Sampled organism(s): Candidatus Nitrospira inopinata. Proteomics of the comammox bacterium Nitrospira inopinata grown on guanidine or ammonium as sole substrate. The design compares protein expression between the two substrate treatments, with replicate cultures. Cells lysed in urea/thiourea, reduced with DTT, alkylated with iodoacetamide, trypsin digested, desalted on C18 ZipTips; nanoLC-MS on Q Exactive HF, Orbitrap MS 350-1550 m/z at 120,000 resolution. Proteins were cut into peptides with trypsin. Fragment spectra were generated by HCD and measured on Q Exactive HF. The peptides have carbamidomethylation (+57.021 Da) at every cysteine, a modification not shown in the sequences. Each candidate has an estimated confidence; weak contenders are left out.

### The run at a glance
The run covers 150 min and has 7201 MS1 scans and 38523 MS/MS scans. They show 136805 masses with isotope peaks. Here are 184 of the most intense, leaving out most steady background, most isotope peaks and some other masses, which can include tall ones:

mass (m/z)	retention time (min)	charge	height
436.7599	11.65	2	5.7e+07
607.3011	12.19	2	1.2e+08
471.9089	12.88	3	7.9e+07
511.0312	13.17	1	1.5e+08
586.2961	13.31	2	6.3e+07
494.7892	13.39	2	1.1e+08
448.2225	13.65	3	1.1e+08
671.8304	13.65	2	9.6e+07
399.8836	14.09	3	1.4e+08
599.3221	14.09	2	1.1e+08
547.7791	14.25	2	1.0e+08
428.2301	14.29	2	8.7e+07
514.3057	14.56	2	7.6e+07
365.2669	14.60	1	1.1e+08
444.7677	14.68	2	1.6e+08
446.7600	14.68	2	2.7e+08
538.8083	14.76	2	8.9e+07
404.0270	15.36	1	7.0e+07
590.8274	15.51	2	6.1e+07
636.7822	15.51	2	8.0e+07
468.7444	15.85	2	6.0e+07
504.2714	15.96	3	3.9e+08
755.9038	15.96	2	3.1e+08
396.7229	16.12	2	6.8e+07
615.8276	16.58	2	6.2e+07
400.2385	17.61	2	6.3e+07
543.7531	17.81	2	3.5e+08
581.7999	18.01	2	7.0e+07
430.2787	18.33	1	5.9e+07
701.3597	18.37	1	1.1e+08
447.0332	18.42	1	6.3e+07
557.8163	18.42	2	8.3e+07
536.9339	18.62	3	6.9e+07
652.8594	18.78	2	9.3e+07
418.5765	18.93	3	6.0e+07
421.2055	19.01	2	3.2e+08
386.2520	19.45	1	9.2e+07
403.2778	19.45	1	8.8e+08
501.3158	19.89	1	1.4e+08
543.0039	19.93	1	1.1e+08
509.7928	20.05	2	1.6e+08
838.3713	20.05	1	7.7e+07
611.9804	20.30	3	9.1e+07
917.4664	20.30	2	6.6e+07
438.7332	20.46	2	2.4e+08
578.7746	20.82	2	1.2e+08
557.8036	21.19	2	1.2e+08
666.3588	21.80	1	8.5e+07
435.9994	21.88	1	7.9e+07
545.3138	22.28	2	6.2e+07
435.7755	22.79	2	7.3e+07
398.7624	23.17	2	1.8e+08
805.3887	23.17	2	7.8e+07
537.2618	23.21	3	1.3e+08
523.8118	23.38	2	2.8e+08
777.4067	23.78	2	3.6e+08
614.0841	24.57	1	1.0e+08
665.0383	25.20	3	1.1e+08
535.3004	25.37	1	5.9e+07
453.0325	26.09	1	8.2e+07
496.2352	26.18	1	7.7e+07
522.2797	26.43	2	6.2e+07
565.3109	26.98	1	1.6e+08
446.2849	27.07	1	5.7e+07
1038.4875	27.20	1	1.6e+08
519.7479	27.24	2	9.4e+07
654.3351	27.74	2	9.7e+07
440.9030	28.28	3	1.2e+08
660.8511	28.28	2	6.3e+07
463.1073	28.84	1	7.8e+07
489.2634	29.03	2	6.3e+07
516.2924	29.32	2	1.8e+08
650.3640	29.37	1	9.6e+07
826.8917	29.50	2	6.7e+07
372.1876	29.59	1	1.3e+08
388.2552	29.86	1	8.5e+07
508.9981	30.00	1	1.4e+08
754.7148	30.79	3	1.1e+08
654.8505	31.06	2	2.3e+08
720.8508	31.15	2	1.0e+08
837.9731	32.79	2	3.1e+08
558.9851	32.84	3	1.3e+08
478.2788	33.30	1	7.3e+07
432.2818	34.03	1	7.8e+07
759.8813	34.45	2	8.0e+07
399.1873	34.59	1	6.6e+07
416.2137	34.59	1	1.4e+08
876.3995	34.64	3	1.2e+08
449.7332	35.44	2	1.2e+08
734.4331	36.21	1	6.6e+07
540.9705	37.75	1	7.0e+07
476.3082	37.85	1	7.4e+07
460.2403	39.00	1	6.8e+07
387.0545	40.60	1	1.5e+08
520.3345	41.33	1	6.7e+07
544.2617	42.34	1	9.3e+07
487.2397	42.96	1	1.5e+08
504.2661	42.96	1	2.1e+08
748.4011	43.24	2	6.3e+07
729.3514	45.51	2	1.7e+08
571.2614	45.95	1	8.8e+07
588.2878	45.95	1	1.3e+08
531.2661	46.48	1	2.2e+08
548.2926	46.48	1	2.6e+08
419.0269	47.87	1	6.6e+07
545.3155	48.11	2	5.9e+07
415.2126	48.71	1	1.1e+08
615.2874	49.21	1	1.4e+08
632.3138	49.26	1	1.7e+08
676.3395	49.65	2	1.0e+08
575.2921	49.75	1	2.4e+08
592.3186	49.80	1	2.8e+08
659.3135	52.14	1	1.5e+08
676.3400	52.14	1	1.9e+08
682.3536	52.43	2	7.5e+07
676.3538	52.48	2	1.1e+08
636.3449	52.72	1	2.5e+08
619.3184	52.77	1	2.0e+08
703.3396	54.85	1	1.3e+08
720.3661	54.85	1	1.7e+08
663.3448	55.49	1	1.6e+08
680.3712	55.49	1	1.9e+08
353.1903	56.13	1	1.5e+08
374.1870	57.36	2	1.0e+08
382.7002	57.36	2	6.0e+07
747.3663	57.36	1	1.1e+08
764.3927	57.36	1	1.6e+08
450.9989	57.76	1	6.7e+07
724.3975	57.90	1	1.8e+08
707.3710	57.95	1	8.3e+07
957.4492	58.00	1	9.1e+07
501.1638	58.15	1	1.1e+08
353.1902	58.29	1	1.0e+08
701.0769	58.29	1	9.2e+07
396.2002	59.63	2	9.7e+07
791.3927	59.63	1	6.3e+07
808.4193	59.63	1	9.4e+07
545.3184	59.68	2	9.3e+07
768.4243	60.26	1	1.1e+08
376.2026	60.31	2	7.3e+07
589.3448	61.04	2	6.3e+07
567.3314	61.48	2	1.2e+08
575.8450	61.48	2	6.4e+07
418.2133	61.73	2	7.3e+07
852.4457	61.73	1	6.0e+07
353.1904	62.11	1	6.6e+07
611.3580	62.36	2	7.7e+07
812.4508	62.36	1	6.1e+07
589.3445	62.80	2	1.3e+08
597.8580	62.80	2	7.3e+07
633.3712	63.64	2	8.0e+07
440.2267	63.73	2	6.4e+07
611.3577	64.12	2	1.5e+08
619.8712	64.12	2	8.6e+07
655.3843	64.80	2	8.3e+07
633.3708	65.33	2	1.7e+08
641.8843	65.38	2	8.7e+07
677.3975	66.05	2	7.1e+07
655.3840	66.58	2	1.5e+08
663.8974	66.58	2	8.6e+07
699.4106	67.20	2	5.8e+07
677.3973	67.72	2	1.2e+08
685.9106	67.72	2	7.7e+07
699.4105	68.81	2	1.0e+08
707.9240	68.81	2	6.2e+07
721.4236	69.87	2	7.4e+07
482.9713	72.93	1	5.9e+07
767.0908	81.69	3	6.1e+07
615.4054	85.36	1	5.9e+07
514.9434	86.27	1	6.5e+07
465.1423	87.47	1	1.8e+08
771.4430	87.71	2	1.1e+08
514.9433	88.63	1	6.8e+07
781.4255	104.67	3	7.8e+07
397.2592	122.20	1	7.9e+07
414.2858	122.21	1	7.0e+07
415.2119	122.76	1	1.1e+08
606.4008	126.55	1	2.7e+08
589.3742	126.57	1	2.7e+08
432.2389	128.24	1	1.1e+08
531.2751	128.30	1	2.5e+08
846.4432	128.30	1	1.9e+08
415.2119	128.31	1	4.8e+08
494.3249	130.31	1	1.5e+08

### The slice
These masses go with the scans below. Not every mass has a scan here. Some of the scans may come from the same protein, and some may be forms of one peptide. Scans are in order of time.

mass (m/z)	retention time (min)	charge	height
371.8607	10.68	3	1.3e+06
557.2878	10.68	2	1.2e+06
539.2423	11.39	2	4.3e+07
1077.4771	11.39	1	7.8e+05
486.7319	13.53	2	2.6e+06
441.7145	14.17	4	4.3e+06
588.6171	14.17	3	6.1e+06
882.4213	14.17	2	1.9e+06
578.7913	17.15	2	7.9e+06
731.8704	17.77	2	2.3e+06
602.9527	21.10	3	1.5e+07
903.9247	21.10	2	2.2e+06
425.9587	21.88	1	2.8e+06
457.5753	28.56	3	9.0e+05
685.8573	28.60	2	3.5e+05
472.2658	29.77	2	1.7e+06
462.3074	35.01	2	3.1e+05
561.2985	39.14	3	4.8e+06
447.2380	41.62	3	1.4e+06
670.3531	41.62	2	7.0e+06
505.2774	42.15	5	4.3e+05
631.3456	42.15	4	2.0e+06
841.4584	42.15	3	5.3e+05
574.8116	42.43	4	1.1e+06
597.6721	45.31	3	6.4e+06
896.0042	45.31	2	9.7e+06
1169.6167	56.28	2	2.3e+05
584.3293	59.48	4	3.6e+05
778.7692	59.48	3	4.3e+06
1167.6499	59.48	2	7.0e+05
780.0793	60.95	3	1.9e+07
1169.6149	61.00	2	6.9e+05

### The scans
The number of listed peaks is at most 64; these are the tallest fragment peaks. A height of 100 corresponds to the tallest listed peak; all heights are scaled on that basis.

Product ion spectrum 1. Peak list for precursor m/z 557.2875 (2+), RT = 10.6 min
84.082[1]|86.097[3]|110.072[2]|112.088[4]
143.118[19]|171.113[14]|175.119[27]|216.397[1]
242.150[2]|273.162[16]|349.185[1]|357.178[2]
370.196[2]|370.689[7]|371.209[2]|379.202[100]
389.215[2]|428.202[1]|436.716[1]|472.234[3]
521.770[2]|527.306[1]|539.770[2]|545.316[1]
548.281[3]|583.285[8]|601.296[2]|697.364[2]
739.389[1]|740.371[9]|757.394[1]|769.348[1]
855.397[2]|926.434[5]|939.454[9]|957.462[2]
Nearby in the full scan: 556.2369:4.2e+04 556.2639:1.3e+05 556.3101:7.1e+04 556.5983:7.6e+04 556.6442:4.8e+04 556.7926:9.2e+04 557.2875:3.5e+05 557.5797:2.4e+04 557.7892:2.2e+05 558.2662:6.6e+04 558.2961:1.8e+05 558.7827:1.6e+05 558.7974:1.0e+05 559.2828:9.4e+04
What each peak is: {"175.119": "y1", "389.215": "y3", "545.316": "y4", "757.394": "y6", "379.202": "y6++", "436.716": "y7++", "472.234": "y8++", "521.770": "y9++", "171.113": "b2", "242.150": "b3", "357.178": "b4", "939.454": "b9", "527.306": "y4-H2O", "739.389": "y6-H2O", "740.371": "y6-NH3", "370.196": "y6-H2O++", "370.689": "y6-NH3++", "855.397": "y7-NH3", "428.202": "y7-NH3++", "926.434": "y8-NH3", "143.118": "a2", "548.281": "precursor-H2O++", "583.285": "internal PDRVD", "112.088": "Imm-R-NH3"}
ID: AVADPDRVDR
Conf.: 99%

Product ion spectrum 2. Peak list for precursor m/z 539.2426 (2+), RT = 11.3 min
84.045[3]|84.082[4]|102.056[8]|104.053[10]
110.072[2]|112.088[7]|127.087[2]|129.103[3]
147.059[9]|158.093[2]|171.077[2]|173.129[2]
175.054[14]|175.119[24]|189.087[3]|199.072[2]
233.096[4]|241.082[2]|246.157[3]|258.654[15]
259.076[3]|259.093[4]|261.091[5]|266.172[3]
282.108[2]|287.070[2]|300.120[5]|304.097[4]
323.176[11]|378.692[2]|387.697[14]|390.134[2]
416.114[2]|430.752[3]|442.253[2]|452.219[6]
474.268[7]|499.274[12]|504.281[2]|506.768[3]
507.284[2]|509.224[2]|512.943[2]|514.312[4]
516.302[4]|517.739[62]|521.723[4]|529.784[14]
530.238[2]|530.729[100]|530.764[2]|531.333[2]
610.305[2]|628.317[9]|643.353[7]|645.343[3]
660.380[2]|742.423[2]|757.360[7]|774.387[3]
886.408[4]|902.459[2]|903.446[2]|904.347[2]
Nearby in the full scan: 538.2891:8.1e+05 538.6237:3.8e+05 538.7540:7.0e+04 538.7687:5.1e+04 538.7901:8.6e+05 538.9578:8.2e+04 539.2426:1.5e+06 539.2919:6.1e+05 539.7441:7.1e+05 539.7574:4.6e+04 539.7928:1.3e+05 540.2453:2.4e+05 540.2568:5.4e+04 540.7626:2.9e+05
What each peak is: {"175.119": "y1", "246.157": "y2", "516.302": "y5", "258.654": "y5++", "645.343": "y6", "323.176": "y6++", "774.387": "y7", "387.697": "y7++", "452.219": "y8++", "175.054": "b1", "304.097": "b2", "158.093": "y1-NH3", "442.253": "y4-NH3", "499.274": "y5-NH3", "628.317": "y6-NH3", "757.360": "y7-NH3", "378.692": "y7-H2O++", "886.408": "y8-NH3", "147.059": "a1", "530.238": "precursor-H2O++", "530.729": "precursor-NH3++", "241.082": "internal EE-H2O", "259.093": "internal EE", "84.045": "Imm-E-H2O", "102.056": "Imm-E", "104.053": "Imm-M", "112.088": "Imm-R-NH3"}
ID: (+43.01)-MEEEGGRAR
Conf.: 90%

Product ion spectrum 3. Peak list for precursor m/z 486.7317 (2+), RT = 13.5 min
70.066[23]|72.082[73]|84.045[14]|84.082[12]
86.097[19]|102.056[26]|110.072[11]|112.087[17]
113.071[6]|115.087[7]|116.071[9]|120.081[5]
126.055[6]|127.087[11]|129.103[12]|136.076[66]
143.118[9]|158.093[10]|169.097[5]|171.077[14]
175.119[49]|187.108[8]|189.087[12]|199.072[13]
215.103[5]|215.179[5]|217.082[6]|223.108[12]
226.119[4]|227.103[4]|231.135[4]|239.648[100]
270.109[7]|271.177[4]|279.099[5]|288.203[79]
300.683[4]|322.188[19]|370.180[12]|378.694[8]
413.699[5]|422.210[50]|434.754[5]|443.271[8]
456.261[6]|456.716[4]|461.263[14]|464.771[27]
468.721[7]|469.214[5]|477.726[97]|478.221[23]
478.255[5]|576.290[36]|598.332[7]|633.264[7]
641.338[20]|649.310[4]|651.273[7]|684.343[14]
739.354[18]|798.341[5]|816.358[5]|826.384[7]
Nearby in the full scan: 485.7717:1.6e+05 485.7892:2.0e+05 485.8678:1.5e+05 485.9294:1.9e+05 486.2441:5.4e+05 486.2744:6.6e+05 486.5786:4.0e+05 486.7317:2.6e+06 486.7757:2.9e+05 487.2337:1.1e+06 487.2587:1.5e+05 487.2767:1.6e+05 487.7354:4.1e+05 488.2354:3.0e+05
What each peak is: {"175.119": "y1", "322.188": "y2", "378.694": "y5++", "422.210": "y6++", "217.082": "b2", "651.273": "b5", "798.341": "b6", "158.093": "y1-NH3", "461.263": "y3-NH3", "576.290": "y4-NH3", "739.354": "y5-NH3", "370.180": "y5-NH3++", "826.384": "y6-NH3", "413.699": "y6-NH3++", "199.072": "b2-H2O", "633.264": "b5-H2O", "102.056": "a1", "189.087": "a2", "477.726": "precursor-H2O++", "478.221": "precursor-NH3++", "279.099": "internal YD", "84.045": "Imm-E-H2O", "112.087": "Imm-R-NH3", "120.081": "Imm-F", "136.076": "Imm-Y"}
ID: ESYDRFR
Conf.: 55%

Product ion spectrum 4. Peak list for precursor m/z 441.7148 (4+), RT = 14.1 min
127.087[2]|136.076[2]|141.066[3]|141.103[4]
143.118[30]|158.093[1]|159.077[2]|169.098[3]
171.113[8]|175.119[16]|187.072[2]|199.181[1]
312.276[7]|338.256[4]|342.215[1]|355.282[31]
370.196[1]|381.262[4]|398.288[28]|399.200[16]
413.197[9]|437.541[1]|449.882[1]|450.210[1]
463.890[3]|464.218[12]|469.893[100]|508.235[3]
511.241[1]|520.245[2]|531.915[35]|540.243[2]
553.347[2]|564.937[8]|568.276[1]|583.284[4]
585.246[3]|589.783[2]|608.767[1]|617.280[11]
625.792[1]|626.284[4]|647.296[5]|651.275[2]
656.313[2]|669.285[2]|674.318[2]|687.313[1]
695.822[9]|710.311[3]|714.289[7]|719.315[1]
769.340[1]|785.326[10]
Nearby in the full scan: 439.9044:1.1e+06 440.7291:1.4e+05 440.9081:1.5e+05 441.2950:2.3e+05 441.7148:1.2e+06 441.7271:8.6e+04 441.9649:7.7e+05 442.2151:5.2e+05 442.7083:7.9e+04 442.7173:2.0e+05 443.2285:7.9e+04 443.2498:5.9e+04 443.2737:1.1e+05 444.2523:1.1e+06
What each peak is: {"175.119": "y1", "540.243": "y4", "669.285": "y5", "413.197": "y6++", "520.245": "y8++", "399.200": "y9+++", "437.541": "y10+++", "469.893": "y11+++", "508.235": "y12+++", "531.915": "y13+++", "564.937": "y14+++", "171.113": "b2", "158.093": "y1-NH3", "651.275": "y5-H2O", "511.241": "y8-H2O++", "589.783": "y9-NH3++", "647.296": "y10-NH3++", "695.822": "y11-NH3++", "143.118": "a2", "159.077": "internal AD-CO", "187.072": "internal AD", "583.284": "internal PDRVD", "136.076": "Imm-Y"}
ID: AVADPDRVDRESYDR
Conf.: 99%

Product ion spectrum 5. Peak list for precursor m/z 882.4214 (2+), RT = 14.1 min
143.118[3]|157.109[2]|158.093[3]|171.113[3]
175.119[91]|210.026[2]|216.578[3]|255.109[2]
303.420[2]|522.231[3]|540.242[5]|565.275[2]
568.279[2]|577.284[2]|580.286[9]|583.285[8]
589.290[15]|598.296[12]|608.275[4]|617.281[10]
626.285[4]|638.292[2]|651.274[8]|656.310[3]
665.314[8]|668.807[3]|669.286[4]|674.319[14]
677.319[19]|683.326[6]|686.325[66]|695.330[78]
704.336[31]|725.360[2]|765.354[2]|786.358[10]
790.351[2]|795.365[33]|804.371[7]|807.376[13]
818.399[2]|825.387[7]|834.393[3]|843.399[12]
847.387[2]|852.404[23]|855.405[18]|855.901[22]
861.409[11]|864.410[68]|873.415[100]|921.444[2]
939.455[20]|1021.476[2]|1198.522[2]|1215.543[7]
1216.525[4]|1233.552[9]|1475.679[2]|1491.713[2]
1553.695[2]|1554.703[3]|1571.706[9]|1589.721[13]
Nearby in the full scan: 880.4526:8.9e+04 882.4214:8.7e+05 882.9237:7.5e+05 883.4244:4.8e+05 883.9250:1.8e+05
Same neutral mass as scan 4, at another charge and at about the same time. Shared peaks include scan 4's b2, y1, y4 and y5.
What each peak is: {"175.119": "y1", "540.242": "y4", "669.286": "y5", "825.387": "y6", "598.296": "y9++", "704.336": "y11++", "171.113": "b2", "725.360": "b7", "939.455": "b9", "1589.721": "b14", "795.365": "b14++", "157.109": "y1-H2O", "158.093": "y1-NH3", "522.231": "y4-H2O", "651.274": "y5-H2O", "807.376": "y6-H2O", "1021.476": "y8-H2O", "589.290": "y9-H2O++", "695.330": "y11-H2O++", "921.444": "b9-H2O", "1571.706": "b14-H2O", "786.358": "b14-H2O++", "143.118": "a2", "873.415": "precursor-H2O++", "583.285": "internal PDRVD"}
ID: AVADPDRVDRESYDR
Conf.: 99%

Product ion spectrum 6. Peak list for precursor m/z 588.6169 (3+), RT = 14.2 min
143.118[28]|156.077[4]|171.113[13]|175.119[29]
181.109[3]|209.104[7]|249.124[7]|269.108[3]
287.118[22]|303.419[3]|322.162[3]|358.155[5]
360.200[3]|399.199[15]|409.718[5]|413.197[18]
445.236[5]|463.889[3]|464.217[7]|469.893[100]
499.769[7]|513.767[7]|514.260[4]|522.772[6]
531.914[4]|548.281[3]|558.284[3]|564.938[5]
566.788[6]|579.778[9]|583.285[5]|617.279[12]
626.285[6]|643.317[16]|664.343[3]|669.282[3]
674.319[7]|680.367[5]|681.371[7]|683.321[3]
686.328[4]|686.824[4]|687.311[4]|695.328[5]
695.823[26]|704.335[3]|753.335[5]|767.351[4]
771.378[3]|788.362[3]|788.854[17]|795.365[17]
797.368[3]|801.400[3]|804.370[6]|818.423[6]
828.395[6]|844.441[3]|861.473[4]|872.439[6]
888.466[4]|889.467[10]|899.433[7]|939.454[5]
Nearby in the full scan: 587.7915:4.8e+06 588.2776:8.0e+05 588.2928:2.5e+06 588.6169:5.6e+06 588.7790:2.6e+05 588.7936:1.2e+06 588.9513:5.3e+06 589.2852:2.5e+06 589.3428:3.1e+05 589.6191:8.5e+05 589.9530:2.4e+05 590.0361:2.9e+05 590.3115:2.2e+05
The same neutral mass as scan 5, at another charge and at about the same time. The peaks in common include scan 5's b2, b9, b14++, y1, y5 and y11++.
What each peak is: {"175.119": "y1", "669.282": "y5", "413.197": "y6++", "704.335": "y11++", "797.368": "y13++", "531.914": "y13+++", "564.938": "y14+++", "171.113": "b2", "939.454": "b9", "548.281": "b10++", "795.365": "b14++", "695.328": "y11-H2O++", "695.823": "y11-NH3++", "753.335": "y12-NH3++", "788.362": "y13-H2O++", "788.854": "y13-NH3++", "143.118": "a2", "583.285": "internal PDRVD"}
ID: AVADPDRVDRESYDR
Conf.: 90%

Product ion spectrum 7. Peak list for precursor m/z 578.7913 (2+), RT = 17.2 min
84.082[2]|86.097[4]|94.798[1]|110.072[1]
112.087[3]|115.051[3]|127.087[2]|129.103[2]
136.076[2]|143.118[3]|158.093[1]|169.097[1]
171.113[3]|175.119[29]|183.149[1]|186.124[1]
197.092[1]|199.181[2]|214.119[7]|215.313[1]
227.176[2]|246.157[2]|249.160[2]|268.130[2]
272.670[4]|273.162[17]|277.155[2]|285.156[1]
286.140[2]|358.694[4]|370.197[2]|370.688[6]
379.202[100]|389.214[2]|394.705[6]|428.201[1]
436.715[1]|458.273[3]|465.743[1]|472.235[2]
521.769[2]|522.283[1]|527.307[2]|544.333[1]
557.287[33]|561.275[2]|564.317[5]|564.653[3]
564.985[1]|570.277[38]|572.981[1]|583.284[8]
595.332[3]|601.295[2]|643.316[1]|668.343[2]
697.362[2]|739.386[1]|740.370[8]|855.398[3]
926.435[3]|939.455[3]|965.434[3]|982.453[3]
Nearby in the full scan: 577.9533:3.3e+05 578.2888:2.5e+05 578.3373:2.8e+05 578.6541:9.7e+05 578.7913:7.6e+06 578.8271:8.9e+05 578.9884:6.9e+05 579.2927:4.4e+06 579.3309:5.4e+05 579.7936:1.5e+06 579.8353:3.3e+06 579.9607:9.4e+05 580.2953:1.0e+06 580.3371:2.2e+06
Relative to scan 1, this peptide measures about 43.01 Da heavier. Shared peaks include scan 1's y1, y3, y6++, y7++, y8++ and y9++. Shifted by that mass: that scan's b2 to 214.119, b3 to 285.156, b9 to 982.453.
What each peak is: {"175.119": "y1", "389.214": "y3", "379.202": "y6++", "436.715": "y7++", "472.235": "y8++", "521.769": "y9++", "115.051": "b1", "214.119": "b2", "285.156": "b3", "982.453": "b9", "158.093": "y1-NH3", "527.307": "y4-H2O", "643.316": "y5-NH3", "739.386": "y6-H2O", "740.370": "y6-NH3", "370.197": "y6-H2O++", "370.688": "y6-NH3++", "855.398": "y7-NH3", "428.201": "y7-NH3++", "926.435": "y8-NH3", "965.434": "b9-NH3", "186.124": "a2", "570.277": "precursor-NH3++", "143.118": "internal VA-CO", "171.113": "internal VA", "286.140": "internal VAD", "583.284": "internal PDRVD", "112.087": "Imm-R-NH3"}
ID: (+43.01)-AVADPDRVDR
Conf.: 90%

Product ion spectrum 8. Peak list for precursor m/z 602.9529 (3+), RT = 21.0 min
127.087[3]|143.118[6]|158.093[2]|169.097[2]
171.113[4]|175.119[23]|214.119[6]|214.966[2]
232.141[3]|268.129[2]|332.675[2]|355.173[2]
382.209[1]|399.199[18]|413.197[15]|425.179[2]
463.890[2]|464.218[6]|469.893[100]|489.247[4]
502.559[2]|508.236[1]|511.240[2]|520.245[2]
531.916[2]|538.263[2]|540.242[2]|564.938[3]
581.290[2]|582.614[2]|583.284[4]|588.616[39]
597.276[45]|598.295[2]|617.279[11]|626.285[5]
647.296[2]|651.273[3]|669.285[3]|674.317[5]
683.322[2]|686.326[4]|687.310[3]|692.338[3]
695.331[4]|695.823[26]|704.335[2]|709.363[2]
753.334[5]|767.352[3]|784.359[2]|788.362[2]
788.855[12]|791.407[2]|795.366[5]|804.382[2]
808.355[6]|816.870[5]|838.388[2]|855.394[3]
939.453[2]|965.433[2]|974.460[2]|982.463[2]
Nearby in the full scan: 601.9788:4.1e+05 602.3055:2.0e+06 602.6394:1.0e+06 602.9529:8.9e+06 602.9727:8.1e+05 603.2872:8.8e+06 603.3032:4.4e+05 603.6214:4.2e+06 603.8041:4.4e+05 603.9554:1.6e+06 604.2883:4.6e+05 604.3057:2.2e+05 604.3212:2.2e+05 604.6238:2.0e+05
Relative to scan 4, this peptide measures about 43.01 Da heavier. Shared peaks include scan 4's y1, y4, y5, y6++, y8++, y12+++, y13+++ and y14+++. Moved by the same mass: that scan's b2 to 214.119.
What each peak is: {"175.119": "y1", "540.242": "y4", "669.285": "y5", "413.197": "y6++", "520.245": "y8++", "598.295": "y9++", "704.335": "y11++", "508.236": "y12+++", "531.916": "y13+++", "564.938": "y14+++", "214.119": "b2", "982.463": "b9", "816.870": "b14++", "158.093": "y1-NH3", "651.273": "y5-H2O", "808.355": "y6-NH3", "511.240": "y8-H2O++", "647.296": "y10-NH3++", "695.331": "y11-H2O++", "695.823": "y11-NH3++", "753.334": "y12-NH3++", "788.362": "y13-H2O++", "788.855": "y13-NH3++", "838.388": "y14-NH3++", "965.433": "b9-NH3", "597.276": "precursor-NH3+++", "583.284": "internal PDRVD"}
ID: (+43.01)-AVADPDRVDRESYDR
Conf.: 85%

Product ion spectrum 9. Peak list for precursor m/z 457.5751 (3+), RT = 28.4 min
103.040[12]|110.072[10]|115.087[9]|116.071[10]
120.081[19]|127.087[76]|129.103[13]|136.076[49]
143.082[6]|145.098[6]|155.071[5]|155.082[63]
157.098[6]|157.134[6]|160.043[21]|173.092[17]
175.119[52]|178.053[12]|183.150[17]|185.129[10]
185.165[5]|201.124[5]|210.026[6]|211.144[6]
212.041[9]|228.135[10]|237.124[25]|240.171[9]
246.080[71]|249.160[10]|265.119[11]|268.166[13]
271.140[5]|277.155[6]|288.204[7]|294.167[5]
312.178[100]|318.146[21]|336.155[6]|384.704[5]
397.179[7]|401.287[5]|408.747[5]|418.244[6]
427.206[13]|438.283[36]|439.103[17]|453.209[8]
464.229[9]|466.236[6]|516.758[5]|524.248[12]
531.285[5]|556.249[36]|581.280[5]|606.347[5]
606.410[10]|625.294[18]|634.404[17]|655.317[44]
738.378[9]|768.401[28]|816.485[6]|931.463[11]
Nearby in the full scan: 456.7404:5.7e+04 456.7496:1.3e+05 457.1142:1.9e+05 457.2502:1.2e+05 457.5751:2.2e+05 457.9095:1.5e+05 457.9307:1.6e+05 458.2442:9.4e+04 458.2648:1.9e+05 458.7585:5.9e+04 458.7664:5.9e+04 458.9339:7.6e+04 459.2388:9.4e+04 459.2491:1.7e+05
What each peak is: {"175.119": "y1", "312.178": "y2", "427.206": "y3", "556.249": "y4", "655.317": "y5", "768.401": "y6", "384.704": "y6++", "931.463": "y7", "466.236": "y7++", "516.758": "y8++", "155.082": "b2", "268.166": "b3", "294.167": "y2-H2O", "127.087": "a2", "240.171": "a3", "145.098": "internal AT-CO", "157.134": "internal IA-CO", "173.092": "internal AT", "183.150": "internal PI-CO", "185.129": "internal IA", "211.144": "internal PI", "237.124": "internal TY-CO", "249.160": "internal YL-CO", "265.119": "internal TY", "277.155": "internal YL", "318.146": "internal ATY-H2O", "336.155": "internal ATY", "110.072": "Imm-H", "136.076": "Imm-Y"}
ID: GPIATYLVEDHR
Conf.: 99%

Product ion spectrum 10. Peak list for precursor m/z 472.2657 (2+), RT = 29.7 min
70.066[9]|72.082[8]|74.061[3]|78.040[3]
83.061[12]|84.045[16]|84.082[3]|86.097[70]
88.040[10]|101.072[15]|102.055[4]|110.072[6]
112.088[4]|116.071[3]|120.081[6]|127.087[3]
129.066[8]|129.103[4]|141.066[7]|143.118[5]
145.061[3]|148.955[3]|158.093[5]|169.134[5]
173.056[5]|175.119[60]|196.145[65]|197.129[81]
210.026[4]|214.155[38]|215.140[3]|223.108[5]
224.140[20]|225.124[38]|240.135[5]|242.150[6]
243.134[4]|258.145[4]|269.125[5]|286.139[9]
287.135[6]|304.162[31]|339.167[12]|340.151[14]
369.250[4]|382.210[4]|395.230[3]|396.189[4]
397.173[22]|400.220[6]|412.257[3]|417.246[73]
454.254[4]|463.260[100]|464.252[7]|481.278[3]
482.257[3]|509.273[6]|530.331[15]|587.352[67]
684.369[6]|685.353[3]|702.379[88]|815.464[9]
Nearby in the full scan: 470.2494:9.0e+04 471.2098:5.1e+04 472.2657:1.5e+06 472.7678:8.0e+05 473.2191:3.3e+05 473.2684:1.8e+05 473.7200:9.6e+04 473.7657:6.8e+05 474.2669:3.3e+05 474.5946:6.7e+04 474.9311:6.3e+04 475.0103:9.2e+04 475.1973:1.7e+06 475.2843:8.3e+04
What each peak is: {"175.119": "y1", "304.162": "y2", "417.246": "y3", "530.331": "y4", "587.352": "y5", "702.379": "y6", "815.464": "y7", "242.150": "b2", "158.093": "y1-NH3", "287.135": "y2-NH3", "400.220": "y3-NH3", "684.369": "y6-H2O", "685.353": "y6-NH3", "224.140": "b2-H2O", "225.124": "b2-NH3", "339.167": "b3-H2O", "340.151": "b3-NH3", "396.189": "b4-H2O", "397.173": "b4-NH3", "509.273": "b5-H2O", "101.072": "a1", "214.155": "a2", "463.260": "precursor-H2O++", "145.061": "internal DG-CO", "173.056": "internal DG", "215.140": "internal LE-CO", "243.134": "internal LE", "286.139": "internal LDG", "84.045": "Imm-E-H2O", "86.097": "Imm-L/I", "88.040": "Imm-D", "102.055": "Imm-E", "112.088": "Imm-R-NH3"}
ID: QLDGLLER
Conf.: 99%

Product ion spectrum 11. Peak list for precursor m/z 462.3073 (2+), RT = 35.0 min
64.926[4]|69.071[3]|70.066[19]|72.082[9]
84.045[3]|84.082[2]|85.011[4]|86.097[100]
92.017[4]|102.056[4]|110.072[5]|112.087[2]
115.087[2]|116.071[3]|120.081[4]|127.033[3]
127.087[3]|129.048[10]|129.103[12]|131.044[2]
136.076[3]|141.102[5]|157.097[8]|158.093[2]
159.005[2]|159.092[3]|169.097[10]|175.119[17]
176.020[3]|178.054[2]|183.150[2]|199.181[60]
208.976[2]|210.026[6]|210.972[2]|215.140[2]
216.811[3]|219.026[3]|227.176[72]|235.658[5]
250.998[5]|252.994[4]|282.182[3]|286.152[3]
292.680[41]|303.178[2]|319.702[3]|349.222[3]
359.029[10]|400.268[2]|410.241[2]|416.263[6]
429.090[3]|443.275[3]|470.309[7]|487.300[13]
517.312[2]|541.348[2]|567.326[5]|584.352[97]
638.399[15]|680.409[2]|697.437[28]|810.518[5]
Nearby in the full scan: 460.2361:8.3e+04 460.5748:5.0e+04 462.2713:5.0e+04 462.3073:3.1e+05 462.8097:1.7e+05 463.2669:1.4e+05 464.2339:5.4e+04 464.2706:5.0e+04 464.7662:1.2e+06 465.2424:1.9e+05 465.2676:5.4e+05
What each peak is: {"175.119": "y1", "303.178": "y2", "416.263": "y3", "487.300": "y4", "584.352": "y5", "292.680": "y5++", "697.437": "y6", "349.222": "y6++", "810.518": "y7", "227.176": "b2", "158.093": "y1-NH3", "286.152": "y2-NH3", "567.326": "y5-NH3", "680.409": "y6-NH3", "199.181": "a2", "141.102": "internal PA-CO", "169.097": "internal PA", "282.182": "internal LPA", "410.241": "internal PAIQ", "70.066": "Imm-P", "84.045": "Imm-Q-NH3", "86.097": "Imm-L/I", "112.087": "Imm-R-NH3"}
ID: ILLPAIQR
Conf.: 99%

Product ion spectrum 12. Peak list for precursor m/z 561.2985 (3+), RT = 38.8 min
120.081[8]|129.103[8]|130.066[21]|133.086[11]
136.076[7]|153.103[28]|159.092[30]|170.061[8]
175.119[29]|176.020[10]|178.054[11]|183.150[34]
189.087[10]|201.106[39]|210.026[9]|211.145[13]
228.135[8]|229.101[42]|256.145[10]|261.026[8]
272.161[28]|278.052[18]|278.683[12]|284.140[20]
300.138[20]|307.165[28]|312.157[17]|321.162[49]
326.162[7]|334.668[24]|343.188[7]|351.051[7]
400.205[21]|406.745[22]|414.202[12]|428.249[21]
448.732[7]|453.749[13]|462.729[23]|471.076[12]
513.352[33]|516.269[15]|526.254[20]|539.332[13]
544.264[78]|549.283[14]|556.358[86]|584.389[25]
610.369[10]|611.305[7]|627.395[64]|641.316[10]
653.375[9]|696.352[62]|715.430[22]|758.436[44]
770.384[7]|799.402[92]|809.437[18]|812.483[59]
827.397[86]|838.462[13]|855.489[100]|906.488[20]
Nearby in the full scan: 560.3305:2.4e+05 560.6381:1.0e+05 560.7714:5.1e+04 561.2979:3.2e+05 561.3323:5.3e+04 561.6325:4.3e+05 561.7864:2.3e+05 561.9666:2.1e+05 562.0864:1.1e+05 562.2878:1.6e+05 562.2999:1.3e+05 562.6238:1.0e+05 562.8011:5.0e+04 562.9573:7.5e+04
What each peak is: {"175.119": "y1", "556.358": "y4", "278.683": "y4++", "627.395": "y5", "758.436": "y6", "855.489": "y7", "428.249": "y7++", "343.188": "b2", "544.264": "b5", "641.316": "b6", "321.162": "b6++", "827.397": "b7", "414.202": "b7++", "462.729": "b8++", "539.332": "y4-NH3", "610.369": "y5-NH3", "838.462": "y7-NH3", "326.162": "b2-NH3", "526.254": "b5-H2O", "312.157": "b6-H2O++", "516.269": "a5", "799.402": "a7", "201.106": "internal PM-CO", "229.101": "internal PM", "256.145": "internal PW-CO", "284.140": "internal PW", "300.138": "internal PMA", "159.092": "Imm-W"}
ID: WRGGSPWPMAPK(+43.01)LR
Conf.: 90%

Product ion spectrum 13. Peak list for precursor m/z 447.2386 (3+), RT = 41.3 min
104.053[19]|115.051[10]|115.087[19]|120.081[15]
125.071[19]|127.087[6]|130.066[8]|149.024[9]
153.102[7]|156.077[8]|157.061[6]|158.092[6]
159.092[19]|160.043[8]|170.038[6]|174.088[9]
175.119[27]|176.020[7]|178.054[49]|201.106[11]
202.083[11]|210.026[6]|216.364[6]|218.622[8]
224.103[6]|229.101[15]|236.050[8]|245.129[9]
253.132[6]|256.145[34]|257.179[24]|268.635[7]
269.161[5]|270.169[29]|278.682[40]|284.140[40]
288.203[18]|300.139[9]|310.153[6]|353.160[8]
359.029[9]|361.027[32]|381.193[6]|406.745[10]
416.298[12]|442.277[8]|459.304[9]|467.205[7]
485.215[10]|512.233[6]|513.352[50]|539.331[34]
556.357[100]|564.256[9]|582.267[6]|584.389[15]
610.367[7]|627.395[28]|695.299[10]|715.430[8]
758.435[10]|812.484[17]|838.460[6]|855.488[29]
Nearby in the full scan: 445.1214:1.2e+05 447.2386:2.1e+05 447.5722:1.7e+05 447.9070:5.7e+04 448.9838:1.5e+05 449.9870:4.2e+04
Compared with scan 12, this peptide measures about 342.18 Da lighter. Shared peaks include that scan's y1, y4, y4++, y5, y6 and y7. Shifted by that mass: scan 12's b5 to 202.083 (b3 here), b7 to 485.215 (b5 here).
What each peak is: {"175.119": "y1", "288.203": "y2", "459.304": "y3", "556.357": "y4", "278.682": "y4++", "627.395": "y5", "758.435": "y6", "855.488": "y7", "115.051": "b2", "202.083": "b3", "485.215": "b5", "582.267": "b6", "158.092": "y1-NH3", "442.277": "y3-NH3", "539.331": "y4-NH3", "270.169": "y4-NH3++", "610.367": "y5-NH3", "838.460": "y7-NH3", "467.205": "b5-H2O", "564.256": "b6-H2O", "695.299": "b7-H2O", "174.088": "a3", "201.106": "internal PM-CO", "229.101": "internal PM", "256.145": "internal PW-CO", "269.161": "internal PK(+43.01)", "284.140": "internal PW", "300.139": "internal PMA", "381.193": "internal PWP", "512.233": "internal PWPM", "104.053": "Imm-M", "159.092": "Imm-W"}
ID: GGSPWPMAPK(+43.01)LR
Conf.: 90%

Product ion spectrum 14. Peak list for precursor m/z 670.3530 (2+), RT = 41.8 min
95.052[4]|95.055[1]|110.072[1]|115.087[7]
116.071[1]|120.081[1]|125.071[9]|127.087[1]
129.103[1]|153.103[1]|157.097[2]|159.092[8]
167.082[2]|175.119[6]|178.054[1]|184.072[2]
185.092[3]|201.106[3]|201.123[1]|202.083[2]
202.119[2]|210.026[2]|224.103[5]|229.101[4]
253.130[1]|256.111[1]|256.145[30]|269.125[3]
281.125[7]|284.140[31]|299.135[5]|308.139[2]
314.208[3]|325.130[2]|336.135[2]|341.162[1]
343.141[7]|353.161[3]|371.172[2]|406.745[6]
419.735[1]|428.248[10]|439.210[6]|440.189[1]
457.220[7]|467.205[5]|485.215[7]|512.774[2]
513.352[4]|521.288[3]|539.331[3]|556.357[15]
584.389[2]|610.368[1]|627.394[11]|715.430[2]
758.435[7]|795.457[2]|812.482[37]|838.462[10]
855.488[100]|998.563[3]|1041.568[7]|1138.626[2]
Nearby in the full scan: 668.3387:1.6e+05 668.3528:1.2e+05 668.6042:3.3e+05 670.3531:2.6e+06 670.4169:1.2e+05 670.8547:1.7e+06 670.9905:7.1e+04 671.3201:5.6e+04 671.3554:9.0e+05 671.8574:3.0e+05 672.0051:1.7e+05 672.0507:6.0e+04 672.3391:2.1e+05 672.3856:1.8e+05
Same neutral mass as scan 13, in a different charge state. The peaks in common include scan 13's b3, b5, y1, y4, y5, y6 and y7.
What each peak is: {"175.119": "y1", "556.357": "y4", "627.394": "y5", "758.435": "y6", "855.488": "y7", "428.248": "y7++", "1041.568": "y8", "521.288": "y8++", "1138.626": "y9", "202.083": "b3", "299.135": "b4", "485.215": "b5", "539.331": "y4-NH3", "610.368": "y5-NH3", "838.462": "y7-NH3", "419.735": "y7-NH3++", "512.774": "y8-NH3++", "184.072": "b3-H2O", "281.125": "b4-H2O", "467.205": "b5-H2O", "457.220": "a5", "157.097": "internal SP-CO", "167.082": "internal SP-H2O", "185.092": "internal SP", "201.106": "internal PM-CO", "229.101": "internal PM", "256.145": "internal PW-CO", "284.140": "internal PW", "353.161": "internal SPW-H2O", "371.172": "internal SPW", "159.092": "Imm-W"}
ID: GGSPWPMAPK(+43.01)LR
Conf.: 85%

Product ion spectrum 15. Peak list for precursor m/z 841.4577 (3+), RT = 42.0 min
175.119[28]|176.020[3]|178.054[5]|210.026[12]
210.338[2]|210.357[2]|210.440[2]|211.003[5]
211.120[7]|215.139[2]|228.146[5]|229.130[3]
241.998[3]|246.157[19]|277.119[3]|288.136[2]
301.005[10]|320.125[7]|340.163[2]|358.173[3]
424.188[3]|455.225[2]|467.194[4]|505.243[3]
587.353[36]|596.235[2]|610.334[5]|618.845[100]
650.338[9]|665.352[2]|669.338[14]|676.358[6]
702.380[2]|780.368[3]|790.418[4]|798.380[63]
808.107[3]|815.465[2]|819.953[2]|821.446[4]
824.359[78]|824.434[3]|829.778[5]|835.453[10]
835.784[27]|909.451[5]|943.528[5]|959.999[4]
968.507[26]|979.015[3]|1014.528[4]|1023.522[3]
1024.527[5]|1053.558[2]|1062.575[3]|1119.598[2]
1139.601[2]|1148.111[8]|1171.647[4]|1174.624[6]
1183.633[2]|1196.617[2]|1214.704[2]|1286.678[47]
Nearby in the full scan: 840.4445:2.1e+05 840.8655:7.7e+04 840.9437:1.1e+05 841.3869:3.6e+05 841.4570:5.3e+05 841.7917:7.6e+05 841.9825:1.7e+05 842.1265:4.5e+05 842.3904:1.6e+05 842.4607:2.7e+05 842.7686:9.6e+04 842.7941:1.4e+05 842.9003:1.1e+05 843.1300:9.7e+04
Relative to scan 10, the neutral mass is about 1578.83 Da heavier. The peaks in common include scan 10's y1, y5, y6 and y7.
What each peak is: {"175.119": "y1", "587.353": "y5", "702.380": "y6", "815.465": "y7", "618.845": "y10++", "676.358": "y11++", "979.015": "y16++", "1014.528": "y17++", "1119.598": "y19++", "1148.111": "y20++", "228.146": "b2", "1171.647": "b11", "1286.678": "b12", "790.418": "b14++", "968.507": "b17++", "1053.558": "b19++", "1174.624": "b21++", "610.334": "y10-NH3++", "1139.601": "y20-NH3++", "211.120": "b2-NH3", "959.999": "b17-NH3++", "835.453": "precursor-H2O+++", "835.784": "precursor-NH3+++"}
ID: ARGPIATYLVEDHRQLDGLLER
Conf.: 99%

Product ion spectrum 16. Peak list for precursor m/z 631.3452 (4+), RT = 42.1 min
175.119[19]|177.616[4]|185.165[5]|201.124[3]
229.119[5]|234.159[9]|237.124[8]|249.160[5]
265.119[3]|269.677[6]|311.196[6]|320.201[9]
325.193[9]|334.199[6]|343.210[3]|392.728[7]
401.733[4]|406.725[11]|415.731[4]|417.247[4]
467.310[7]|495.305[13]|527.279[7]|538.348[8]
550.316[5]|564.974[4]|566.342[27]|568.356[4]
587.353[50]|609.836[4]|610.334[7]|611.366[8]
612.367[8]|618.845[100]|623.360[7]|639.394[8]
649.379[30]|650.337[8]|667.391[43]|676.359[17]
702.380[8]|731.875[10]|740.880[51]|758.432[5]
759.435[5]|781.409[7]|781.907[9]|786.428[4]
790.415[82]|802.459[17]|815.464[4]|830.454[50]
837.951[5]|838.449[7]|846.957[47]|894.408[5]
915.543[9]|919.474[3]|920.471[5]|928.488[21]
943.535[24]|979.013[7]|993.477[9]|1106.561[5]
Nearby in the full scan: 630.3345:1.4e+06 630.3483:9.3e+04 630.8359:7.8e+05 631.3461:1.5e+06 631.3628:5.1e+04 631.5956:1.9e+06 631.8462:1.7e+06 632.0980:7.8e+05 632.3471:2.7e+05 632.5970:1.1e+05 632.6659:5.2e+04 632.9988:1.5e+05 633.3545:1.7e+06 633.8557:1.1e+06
Same neutral mass as scan 15, in a different charge state and at about the same time. The peaks in common include scan 15's b14++, y1, y5, y6, y7, y10++, y11++ and y16++.
What each peak is: {"175.119": "y1", "417.247": "y3", "587.353": "y5", "702.380": "y6", "815.464": "y7", "550.316": "y9++", "618.845": "y10++", "676.359": "y11++", "740.880": "y12++", "846.957": "y14++", "564.974": "y14+++", "928.488": "y15++", "979.013": "y16++", "495.305": "b5", "566.342": "b6", "667.391": "b7", "334.199": "b7++", "830.454": "b8", "415.731": "b8++", "943.535": "b9", "790.415": "b14++", "527.279": "b14+++", "609.836": "y10-H2O++", "610.334": "y10-NH3++", "731.875": "y12-H2O++", "837.951": "y14-H2O++", "838.449": "y14-NH3++", "649.379": "b7-H2O", "325.193": "b7-H2O++", "406.725": "b8-H2O++", "781.907": "b14-NH3++", "467.310": "a5", "538.348": "a6", "639.394": "a7", "802.459": "a8", "915.543": "a9", "201.124": "internal VE-CO", "229.119": "internal VE", "237.124": "internal TY-CO", "265.119": "internal TY"}
ID: ARGPIATYLVEDHRQLDGLLER
Conf.: 99%

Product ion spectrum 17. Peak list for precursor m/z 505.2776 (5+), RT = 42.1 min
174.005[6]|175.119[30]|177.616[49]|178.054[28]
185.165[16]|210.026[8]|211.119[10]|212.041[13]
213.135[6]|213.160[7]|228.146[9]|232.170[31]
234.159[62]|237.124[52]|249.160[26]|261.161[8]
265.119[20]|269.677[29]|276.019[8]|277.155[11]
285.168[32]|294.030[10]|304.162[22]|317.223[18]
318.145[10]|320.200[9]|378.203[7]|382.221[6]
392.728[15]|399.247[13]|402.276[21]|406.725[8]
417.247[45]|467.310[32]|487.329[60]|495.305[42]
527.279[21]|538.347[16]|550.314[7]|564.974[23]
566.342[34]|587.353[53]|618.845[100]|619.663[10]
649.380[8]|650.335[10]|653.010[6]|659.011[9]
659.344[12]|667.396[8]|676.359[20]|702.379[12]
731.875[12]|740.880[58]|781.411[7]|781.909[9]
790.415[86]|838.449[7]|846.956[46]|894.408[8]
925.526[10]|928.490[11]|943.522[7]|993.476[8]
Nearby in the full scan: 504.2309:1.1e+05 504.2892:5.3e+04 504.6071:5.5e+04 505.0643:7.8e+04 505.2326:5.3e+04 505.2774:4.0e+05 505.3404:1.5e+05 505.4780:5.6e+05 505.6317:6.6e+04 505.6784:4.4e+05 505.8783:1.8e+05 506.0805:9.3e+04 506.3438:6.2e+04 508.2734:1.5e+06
Same neutral mass as scan 16, in a different charge state and at about the same time. Recurring here: scan 16's y6, y9++, y10++, y11++, y12++, y14++, y14+++ and y15++.
What each peak is: {"175.119": "y1", "304.162": "y2", "417.247": "y3", "587.353": "y5", "702.379": "y6", "550.314": "y9++", "618.845": "y10++", "676.359": "y11++", "740.880": "y12++", "846.956": "y14++", "564.974": "y14+++", "928.490": "y15++", "653.010": "y16+++", "228.146": "b2", "285.168": "b3", "382.221": "b4", "495.305": "b5", "566.342": "b6", "667.396": "b7", "790.415": "b14++", "527.279": "b14+++", "731.875": "y12-H2O++", "838.449": "y14-NH3++", "211.119": "b2-NH3", "649.380": "b7-H2O", "406.725": "b8-H2O++", "925.526": "b9-H2O", "781.411": "b14-H2O++", "781.909": "b14-NH3++", "467.310": "a5", "538.347": "a6", "185.165": "internal LV-CO", "213.160": "internal LV", "237.124": "internal TY-CO", "249.160": "internal YL-CO", "265.119": "internal TY", "277.155": "internal YL", "378.203": "internal TYL"}
ID: ARGPIATYLVEDHRQLDGLLER
Conf.: 99%

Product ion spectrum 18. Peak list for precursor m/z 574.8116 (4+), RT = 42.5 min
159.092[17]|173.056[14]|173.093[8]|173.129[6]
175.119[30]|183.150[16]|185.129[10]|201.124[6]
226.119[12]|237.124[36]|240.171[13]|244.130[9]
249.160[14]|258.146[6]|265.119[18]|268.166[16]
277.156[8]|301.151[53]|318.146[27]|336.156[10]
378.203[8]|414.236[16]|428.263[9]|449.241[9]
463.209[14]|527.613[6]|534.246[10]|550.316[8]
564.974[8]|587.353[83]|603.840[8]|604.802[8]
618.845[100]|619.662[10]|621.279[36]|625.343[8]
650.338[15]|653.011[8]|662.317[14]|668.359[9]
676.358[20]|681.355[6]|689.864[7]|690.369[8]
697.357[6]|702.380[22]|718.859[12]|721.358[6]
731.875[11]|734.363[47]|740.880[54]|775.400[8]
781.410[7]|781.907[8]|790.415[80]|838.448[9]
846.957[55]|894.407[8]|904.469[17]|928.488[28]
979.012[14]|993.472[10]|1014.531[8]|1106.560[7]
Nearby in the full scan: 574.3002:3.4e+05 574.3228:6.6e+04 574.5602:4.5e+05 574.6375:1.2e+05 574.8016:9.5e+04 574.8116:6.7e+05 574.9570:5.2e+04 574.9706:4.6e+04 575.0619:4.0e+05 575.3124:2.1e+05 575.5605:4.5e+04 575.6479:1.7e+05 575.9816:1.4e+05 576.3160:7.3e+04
What each peak is: {"175.119": "y1", "587.353": "y5", "702.380": "y6", "550.316": "y9++", "618.845": "y10++", "676.358": "y11++", "790.415": "y13++", "846.957": "y14++", "564.974": "y14+++", "928.488": "y15++", "979.012": "y16++", "653.011": "y16+++", "1014.531": "y17++", "268.166": "b3", "740.880": "b13++", "781.410": "y13-H2O++", "781.907": "y13-NH3++", "838.448": "y14-NH3++", "731.875": "b13-H2O++", "240.171": "a3", "173.056": "internal DG", "173.093": "internal AT", "185.129": "internal IA", "237.124": "internal TY-CO", "249.160": "internal YL-CO", "265.119": "internal TY", "277.156": "internal YL", "318.146": "internal ATY-H2O", "336.156": "internal ATY", "378.203": "internal TYL", "449.241": "internal IATY"}
ID: GPIATYLVEDHRQLDGLLER at M+1
Conf.: 99%

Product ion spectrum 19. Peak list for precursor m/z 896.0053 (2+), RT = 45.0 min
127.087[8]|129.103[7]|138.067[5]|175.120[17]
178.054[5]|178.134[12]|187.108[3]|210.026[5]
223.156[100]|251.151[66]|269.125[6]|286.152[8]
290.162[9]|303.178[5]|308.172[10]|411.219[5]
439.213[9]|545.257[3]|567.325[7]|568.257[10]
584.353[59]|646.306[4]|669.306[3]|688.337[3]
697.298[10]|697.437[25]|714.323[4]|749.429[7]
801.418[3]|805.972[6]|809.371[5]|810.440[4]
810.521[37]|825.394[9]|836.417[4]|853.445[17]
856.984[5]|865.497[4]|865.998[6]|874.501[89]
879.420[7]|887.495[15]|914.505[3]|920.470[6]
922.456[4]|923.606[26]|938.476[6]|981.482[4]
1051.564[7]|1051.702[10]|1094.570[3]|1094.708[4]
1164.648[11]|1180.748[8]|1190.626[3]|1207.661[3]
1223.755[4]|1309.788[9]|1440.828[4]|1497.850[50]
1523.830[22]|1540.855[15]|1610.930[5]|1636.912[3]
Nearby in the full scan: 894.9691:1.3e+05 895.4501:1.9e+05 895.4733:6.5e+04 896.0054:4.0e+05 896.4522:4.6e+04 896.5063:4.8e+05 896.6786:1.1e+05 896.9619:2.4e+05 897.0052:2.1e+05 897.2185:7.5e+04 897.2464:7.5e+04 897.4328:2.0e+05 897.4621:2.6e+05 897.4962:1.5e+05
Compared with scan 11, the neutral mass is about 867.40 Da heavier. Recurring here: scan 11's y1, y2, y5, y6 and y7. Moved by the same mass: scan 11's b2 to 1094.570 (b9 here).
What each peak is: {"175.120": "y1", "303.178": "y2", "584.353": "y5", "697.437": "y6", "810.521": "y7", "923.606": "y8", "1094.708": "y9", "1223.755": "y10", "1540.855": "y13", "251.151": "b2", "308.172": "b3", "439.213": "b4", "568.257": "b5", "697.298": "b6", "981.482": "b8", "1094.570": "b9", "1207.661": "b10", "286.152": "y2-NH3", "567.325": "y5-NH3", "1523.830": "y13-NH3", "1636.912": "y14-NH3", "290.162": "b3-H2O", "1190.626": "b10-NH3", "223.156": "a2", "411.219": "a4", "669.306": "a6", "887.495": "precursor-NH3++"}
ID: HIGMEEK(+43.01)ILLPAIQR
Conf.: 90%

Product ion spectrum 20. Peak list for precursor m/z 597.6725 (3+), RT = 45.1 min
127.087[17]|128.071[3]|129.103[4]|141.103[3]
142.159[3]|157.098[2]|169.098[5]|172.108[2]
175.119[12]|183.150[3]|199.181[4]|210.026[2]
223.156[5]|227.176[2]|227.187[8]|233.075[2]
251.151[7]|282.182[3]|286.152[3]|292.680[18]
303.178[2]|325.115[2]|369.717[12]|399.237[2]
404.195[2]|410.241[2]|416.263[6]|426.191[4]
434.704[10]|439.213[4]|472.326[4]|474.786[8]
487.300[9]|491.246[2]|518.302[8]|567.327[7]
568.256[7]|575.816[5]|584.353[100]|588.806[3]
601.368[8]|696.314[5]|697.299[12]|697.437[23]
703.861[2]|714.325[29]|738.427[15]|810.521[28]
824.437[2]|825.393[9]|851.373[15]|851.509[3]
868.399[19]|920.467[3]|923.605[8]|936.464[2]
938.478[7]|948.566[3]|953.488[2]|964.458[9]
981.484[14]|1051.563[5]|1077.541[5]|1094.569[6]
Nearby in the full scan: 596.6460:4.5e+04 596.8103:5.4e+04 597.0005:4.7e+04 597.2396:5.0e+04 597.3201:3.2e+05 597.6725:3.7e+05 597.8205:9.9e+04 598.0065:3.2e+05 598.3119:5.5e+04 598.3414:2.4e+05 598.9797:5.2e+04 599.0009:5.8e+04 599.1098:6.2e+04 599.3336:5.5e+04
The same neutral mass as scan 19, in a different charge state and at about the same time. The peaks in common include that scan's b8, b9, y1, y2, y5, y6, y7 and y8.
What each peak is: {"175.119": "y1", "303.178": "y2", "416.263": "y3", "487.300": "y4", "584.353": "y5", "292.680": "y5++", "697.437": "y6", "810.521": "y7", "923.605": "y8", "251.151": "b2", "439.213": "b4", "568.256": "b5", "697.299": "b6", "868.399": "b7", "434.704": "b7++", "981.484": "b8", "491.246": "b8++", "1094.569": "b9", "286.152": "y2-NH3", "399.237": "y3-NH3", "567.327": "y5-NH3", "851.373": "b7-NH3", "426.191": "b7-NH3++", "964.458": "b8-NH3", "1077.541": "b9-NH3", "223.156": "a2", "953.488": "a8", "141.103": "internal PA-CO", "169.098": "internal PA", "199.181": "internal IL-CO", "227.176": "internal IL", "282.182": "internal LPA", "410.241": "internal PAIQ"}
ID: HIGMEEK(+43.01)ILLPAIQR
Conf.: 90%

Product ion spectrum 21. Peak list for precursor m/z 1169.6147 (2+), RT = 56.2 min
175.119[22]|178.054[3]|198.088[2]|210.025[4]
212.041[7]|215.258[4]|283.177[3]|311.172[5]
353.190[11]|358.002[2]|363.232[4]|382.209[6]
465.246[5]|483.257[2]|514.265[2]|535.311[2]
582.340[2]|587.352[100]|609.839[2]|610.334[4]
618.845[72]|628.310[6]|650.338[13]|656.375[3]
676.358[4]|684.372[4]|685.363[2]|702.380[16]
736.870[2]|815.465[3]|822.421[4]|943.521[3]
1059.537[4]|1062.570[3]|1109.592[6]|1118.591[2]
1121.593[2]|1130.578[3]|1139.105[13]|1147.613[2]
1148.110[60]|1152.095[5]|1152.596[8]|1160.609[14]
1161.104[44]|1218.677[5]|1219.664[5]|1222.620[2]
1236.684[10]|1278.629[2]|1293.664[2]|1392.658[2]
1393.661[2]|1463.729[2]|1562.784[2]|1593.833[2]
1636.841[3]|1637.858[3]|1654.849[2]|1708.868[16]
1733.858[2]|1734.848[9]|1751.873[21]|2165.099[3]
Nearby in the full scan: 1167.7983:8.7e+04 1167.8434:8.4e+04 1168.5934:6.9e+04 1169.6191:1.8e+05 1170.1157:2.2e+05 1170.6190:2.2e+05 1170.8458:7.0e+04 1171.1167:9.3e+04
Against scan 15, this peptide measures about 184.14 Da lighter. Shared peaks include scan 15's y1, y5, y6, y7, y10++ and y11++.
What each peak is: {"175.119": "y1", "587.352": "y5", "702.380": "y6", "815.465": "y7", "943.521": "y8", "1236.684": "y10", "618.845": "y10++", "676.358": "y11++", "198.088": "b2", "311.172": "b3", "382.209": "b4", "483.257": "b5", "1636.841": "b14", "1751.873": "b15", "684.372": "y6-H2O", "1218.677": "y10-H2O", "1219.664": "y10-NH3", "609.839": "y10-H2O++", "610.334": "y10-NH3++", "1463.729": "y12-NH3", "1562.784": "y13-NH3", "465.246": "b5-H2O", "628.310": "b6-H2O", "1733.858": "b15-H2O", "1734.848": "b15-NH3", "283.177": "a3", "1160.609": "precursor-H2O++", "1161.104": "precursor-NH3++", "535.311": "internal HRQL", "1637.858": "b14 isotope"}
ID: (+43.01)-GPIATYLVEDHRQLDGLLER
Conf.: 85%

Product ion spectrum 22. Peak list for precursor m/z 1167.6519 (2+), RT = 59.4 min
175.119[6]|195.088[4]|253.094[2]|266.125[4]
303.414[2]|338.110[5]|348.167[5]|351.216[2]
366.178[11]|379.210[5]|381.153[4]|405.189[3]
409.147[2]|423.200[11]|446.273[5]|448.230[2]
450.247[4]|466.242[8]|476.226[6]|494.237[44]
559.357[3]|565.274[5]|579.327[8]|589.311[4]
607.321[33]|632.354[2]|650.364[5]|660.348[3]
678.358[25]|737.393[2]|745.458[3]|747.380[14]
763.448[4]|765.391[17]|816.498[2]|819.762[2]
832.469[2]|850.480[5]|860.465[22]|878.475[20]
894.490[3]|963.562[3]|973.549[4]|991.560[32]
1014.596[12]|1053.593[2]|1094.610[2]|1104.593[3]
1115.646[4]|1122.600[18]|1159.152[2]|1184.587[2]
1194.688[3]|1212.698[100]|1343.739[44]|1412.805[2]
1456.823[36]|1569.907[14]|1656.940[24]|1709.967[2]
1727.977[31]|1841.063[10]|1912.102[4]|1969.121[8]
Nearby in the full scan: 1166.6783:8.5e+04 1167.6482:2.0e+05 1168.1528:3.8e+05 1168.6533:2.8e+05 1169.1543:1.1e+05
What each peak is: {"175.119": "y1", "446.273": "y4", "559.357": "y5", "745.458": "y7", "816.498": "y8", "1014.596": "y10", "1115.646": "y11", "1212.698": "y12", "1343.739": "y13", "1456.823": "y14", "1569.907": "y15", "1656.940": "y16", "1727.977": "y17", "1841.063": "y18", "1912.102": "y19", "1969.121": "y20", "1053.593": "y21++", "366.178": "b3", "423.200": "b4", "494.237": "b5", "607.321": "b6", "678.358": "b7", "765.391": "b8", "878.475": "b9", "991.560": "b10", "1122.600": "b11", "1194.688": "y12-H2O", "1709.967": "y17-H2O", "348.167": "b3-H2O", "405.189": "b4-H2O", "476.226": "b5-H2O", "589.311": "b6-H2O", "660.348": "b7-H2O", "747.380": "b8-H2O", "860.465": "b9-H2O", "973.549": "b10-H2O", "1104.593": "b11-H2O", "466.242": "a5", "579.327": "a6", "650.364": "a7", "737.393": "a8", "850.480": "a9", "963.562": "a10", "1094.610": "a11", "195.088": "internal HG", "253.094": "internal DH", "266.125": "internal HGA", "379.210": "internal HGAI", "381.153": "internal DHGA"}
ID: LDHGAIASLLMPTPTASVIGTLR
Conf.: 99%

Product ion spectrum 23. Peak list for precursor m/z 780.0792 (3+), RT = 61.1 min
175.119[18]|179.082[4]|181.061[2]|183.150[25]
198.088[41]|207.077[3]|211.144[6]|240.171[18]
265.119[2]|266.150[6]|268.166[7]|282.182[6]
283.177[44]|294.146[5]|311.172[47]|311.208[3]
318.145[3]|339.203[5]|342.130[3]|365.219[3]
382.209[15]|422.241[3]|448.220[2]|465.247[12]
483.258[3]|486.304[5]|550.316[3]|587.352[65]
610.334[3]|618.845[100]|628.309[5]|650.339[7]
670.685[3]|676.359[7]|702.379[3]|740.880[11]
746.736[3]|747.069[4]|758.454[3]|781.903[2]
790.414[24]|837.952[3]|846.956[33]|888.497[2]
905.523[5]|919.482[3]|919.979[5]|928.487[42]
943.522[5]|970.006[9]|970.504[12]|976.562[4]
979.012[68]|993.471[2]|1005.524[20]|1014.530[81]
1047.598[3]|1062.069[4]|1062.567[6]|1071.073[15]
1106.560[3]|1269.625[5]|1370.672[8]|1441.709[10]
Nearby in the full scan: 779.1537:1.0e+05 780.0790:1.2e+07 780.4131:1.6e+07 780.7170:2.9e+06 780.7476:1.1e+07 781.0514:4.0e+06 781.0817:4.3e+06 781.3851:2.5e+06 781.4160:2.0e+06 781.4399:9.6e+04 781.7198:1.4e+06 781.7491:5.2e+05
The same neutral mass as scan 21, in a different charge state, but 5 min later. The peaks in common include scan 21's b4, b5, y1, y5, y6, y8, y10++ and y11++.
What each peak is: {"175.119": "y1", "587.352": "y5", "702.379": "y6", "943.522": "y8", "550.316": "y9++", "618.845": "y10++", "676.359": "y11++", "740.880": "y12++", "790.414": "y13++", "846.956": "y14++", "928.487": "y15++", "979.012": "y16++", "1014.530": "y17++", "1071.073": "y18++", "746.736": "y19+++", "198.088": "b2", "311.172": "b3", "382.209": "b4", "483.258": "b5", "610.334": "y10-NH3++", "781.903": "y13-NH3++", "837.952": "y14-H2O++", "919.482": "y15-H2O++", "919.979": "y15-NH3++", "970.006": "y16-H2O++", "970.504": "y16-NH3++", "1005.524": "y17-H2O++", "1062.069": "y18-H2O++", "1062.567": "y18-NH3++", "465.247": "b5-H2O", "628.309": "b6-H2O", "283.177": "a3", "183.150": "internal PI-CO", "211.144": "internal PI", "265.119": "internal TY", "282.182": "internal PIA", "747.069": "y19+++ isotope"}
ID: (+43.01)-GPIATYLVEDHRQLDGLLER
Conf.: 85%

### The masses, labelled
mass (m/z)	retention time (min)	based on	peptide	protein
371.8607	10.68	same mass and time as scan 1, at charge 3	AVADPDRVDR	Hemerythrin-like domain-containing protein (A0A0S4KLA6)
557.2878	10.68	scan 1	AVADPDRVDR	Hemerythrin-like domain-containing protein (A0A0S4KLA6)
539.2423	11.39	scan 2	(+43.01)-MEEEGGRAR	Hemerythrin-like domain-containing protein (A0A0S4KLA6)
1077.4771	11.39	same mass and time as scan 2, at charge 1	(+43.01)-MEEEGGRAR	Hemerythrin-like domain-containing protein (A0A0S4KLA6)
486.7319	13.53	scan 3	ESYDRFR (uncertain)	Hemerythrin-like domain-containing protein (A0A0S4KLA6), if the peptide is right
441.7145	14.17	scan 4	AVADPDRVDRESYDR	Hemerythrin-like domain-containing protein (A0A0S4KLA6)
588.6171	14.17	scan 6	AVADPDRVDRESYDR	Hemerythrin-like domain-containing protein (A0A0S4KLA6)
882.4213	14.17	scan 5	AVADPDRVDRESYDR	Hemerythrin-like domain-containing protein (A0A0S4KLA6)
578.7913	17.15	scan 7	(+43.01)-AVADPDRVDR	Hemerythrin-like domain-containing protein (A0A0S4KLA6)
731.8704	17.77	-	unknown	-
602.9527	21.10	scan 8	(+43.01)-AVADPDRVDRESYDR	Hemerythrin-like domain-containing protein (A0A0S4KLA6)
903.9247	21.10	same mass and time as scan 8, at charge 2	(+43.01)-AVADPDRVDRESYDR	Hemerythrin-like domain-containing protein (A0A0S4KLA6)
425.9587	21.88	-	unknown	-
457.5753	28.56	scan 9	GPIATYLVEDHR	Hemerythrin-like domain-containing protein (A0A0S4KLA6)
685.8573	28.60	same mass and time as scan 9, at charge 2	GPIATYLVEDHR	Hemerythrin-like domain-containing protein (A0A0S4KLA6)
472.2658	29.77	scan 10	QLDGLLER	Hemerythrin-like domain-containing protein (A0A0S4KLA6)
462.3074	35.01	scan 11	ILLPAIQR	Hemerythrin-like domain-containing protein (A0A0S4KLA6)
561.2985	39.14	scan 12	WRGGSPWPMAPK(+43.01)LR	Hemerythrin-like domain-containing protein (A0A0S4KLA6)
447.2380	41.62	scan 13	GGSPWPMAPK(+43.01)LR	Hemerythrin-like domain-containing protein (A0A0S4KLA6)
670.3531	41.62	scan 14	GGSPWPMAPK(+43.01)LR	Hemerythrin-like domain-containing protein (A0A0S4KLA6)
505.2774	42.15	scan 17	ARGPIATYLVEDHRQLDGLLER	Hemerythrin-like domain-containing protein (A0A0S4KLA6)
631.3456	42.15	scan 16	ARGPIATYLVEDHRQLDGLLER	Hemerythrin-like domain-containing protein (A0A0S4KLA6)
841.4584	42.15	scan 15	ARGPIATYLVEDHRQLDGLLER	Hemerythrin-like domain-containing protein (A0A0S4KLA6)
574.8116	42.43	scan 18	GPIATYLVEDHRQLDGLLER at M+1	Hemerythrin-like domain-containing protein (A0A0S4KLA6)
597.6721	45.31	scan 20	HIGMEEK(+43.01)ILLPAIQR	Hemerythrin-like domain-containing protein (A0A0S4KLA6)
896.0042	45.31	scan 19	HIGMEEK(+43.01)ILLPAIQR	Hemerythrin-like domain-containing protein (A0A0S4KLA6)
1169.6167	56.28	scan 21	(+43.01)-GPIATYLVEDHRQLDGLLER	Hemerythrin-like domain-containing protein (A0A0S4KLA6)
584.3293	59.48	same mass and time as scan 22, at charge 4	LDHGAIASLLMPTPTASVIGTLR	Hemerythrin-like domain-containing protein (A0A0S4KLA6)
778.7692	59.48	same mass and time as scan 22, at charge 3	LDHGAIASLLMPTPTASVIGTLR	Hemerythrin-like domain-containing protein (A0A0S4KLA6)
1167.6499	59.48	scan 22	LDHGAIASLLMPTPTASVIGTLR	Hemerythrin-like domain-containing protein (A0A0S4KLA6)
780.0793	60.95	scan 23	(+43.01)-GPIATYLVEDHRQLDGLLER	Hemerythrin-like domain-containing protein (A0A0S4KLA6)
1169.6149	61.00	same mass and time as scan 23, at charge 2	(+43.01)-GPIATYLVEDHRQLDGLLER	Hemerythrin-like domain-containing protein (A0A0S4KLA6)

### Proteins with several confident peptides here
- Scans 1, 2, 4, 5, 6, 7, 8, 9, 10, 11, 12, 13, 14, 15, 16, 17, 18, 19, 20, 21, 22 and 23: 12 peptides of Hemerythrin-like domain-containing protein (NITINOP_0167, A0A0S4KLA6, Candidatus Nitrospira). These scans cover residues 1-44 and 52-103 of its 172 residues. Scan 3 may belong here too.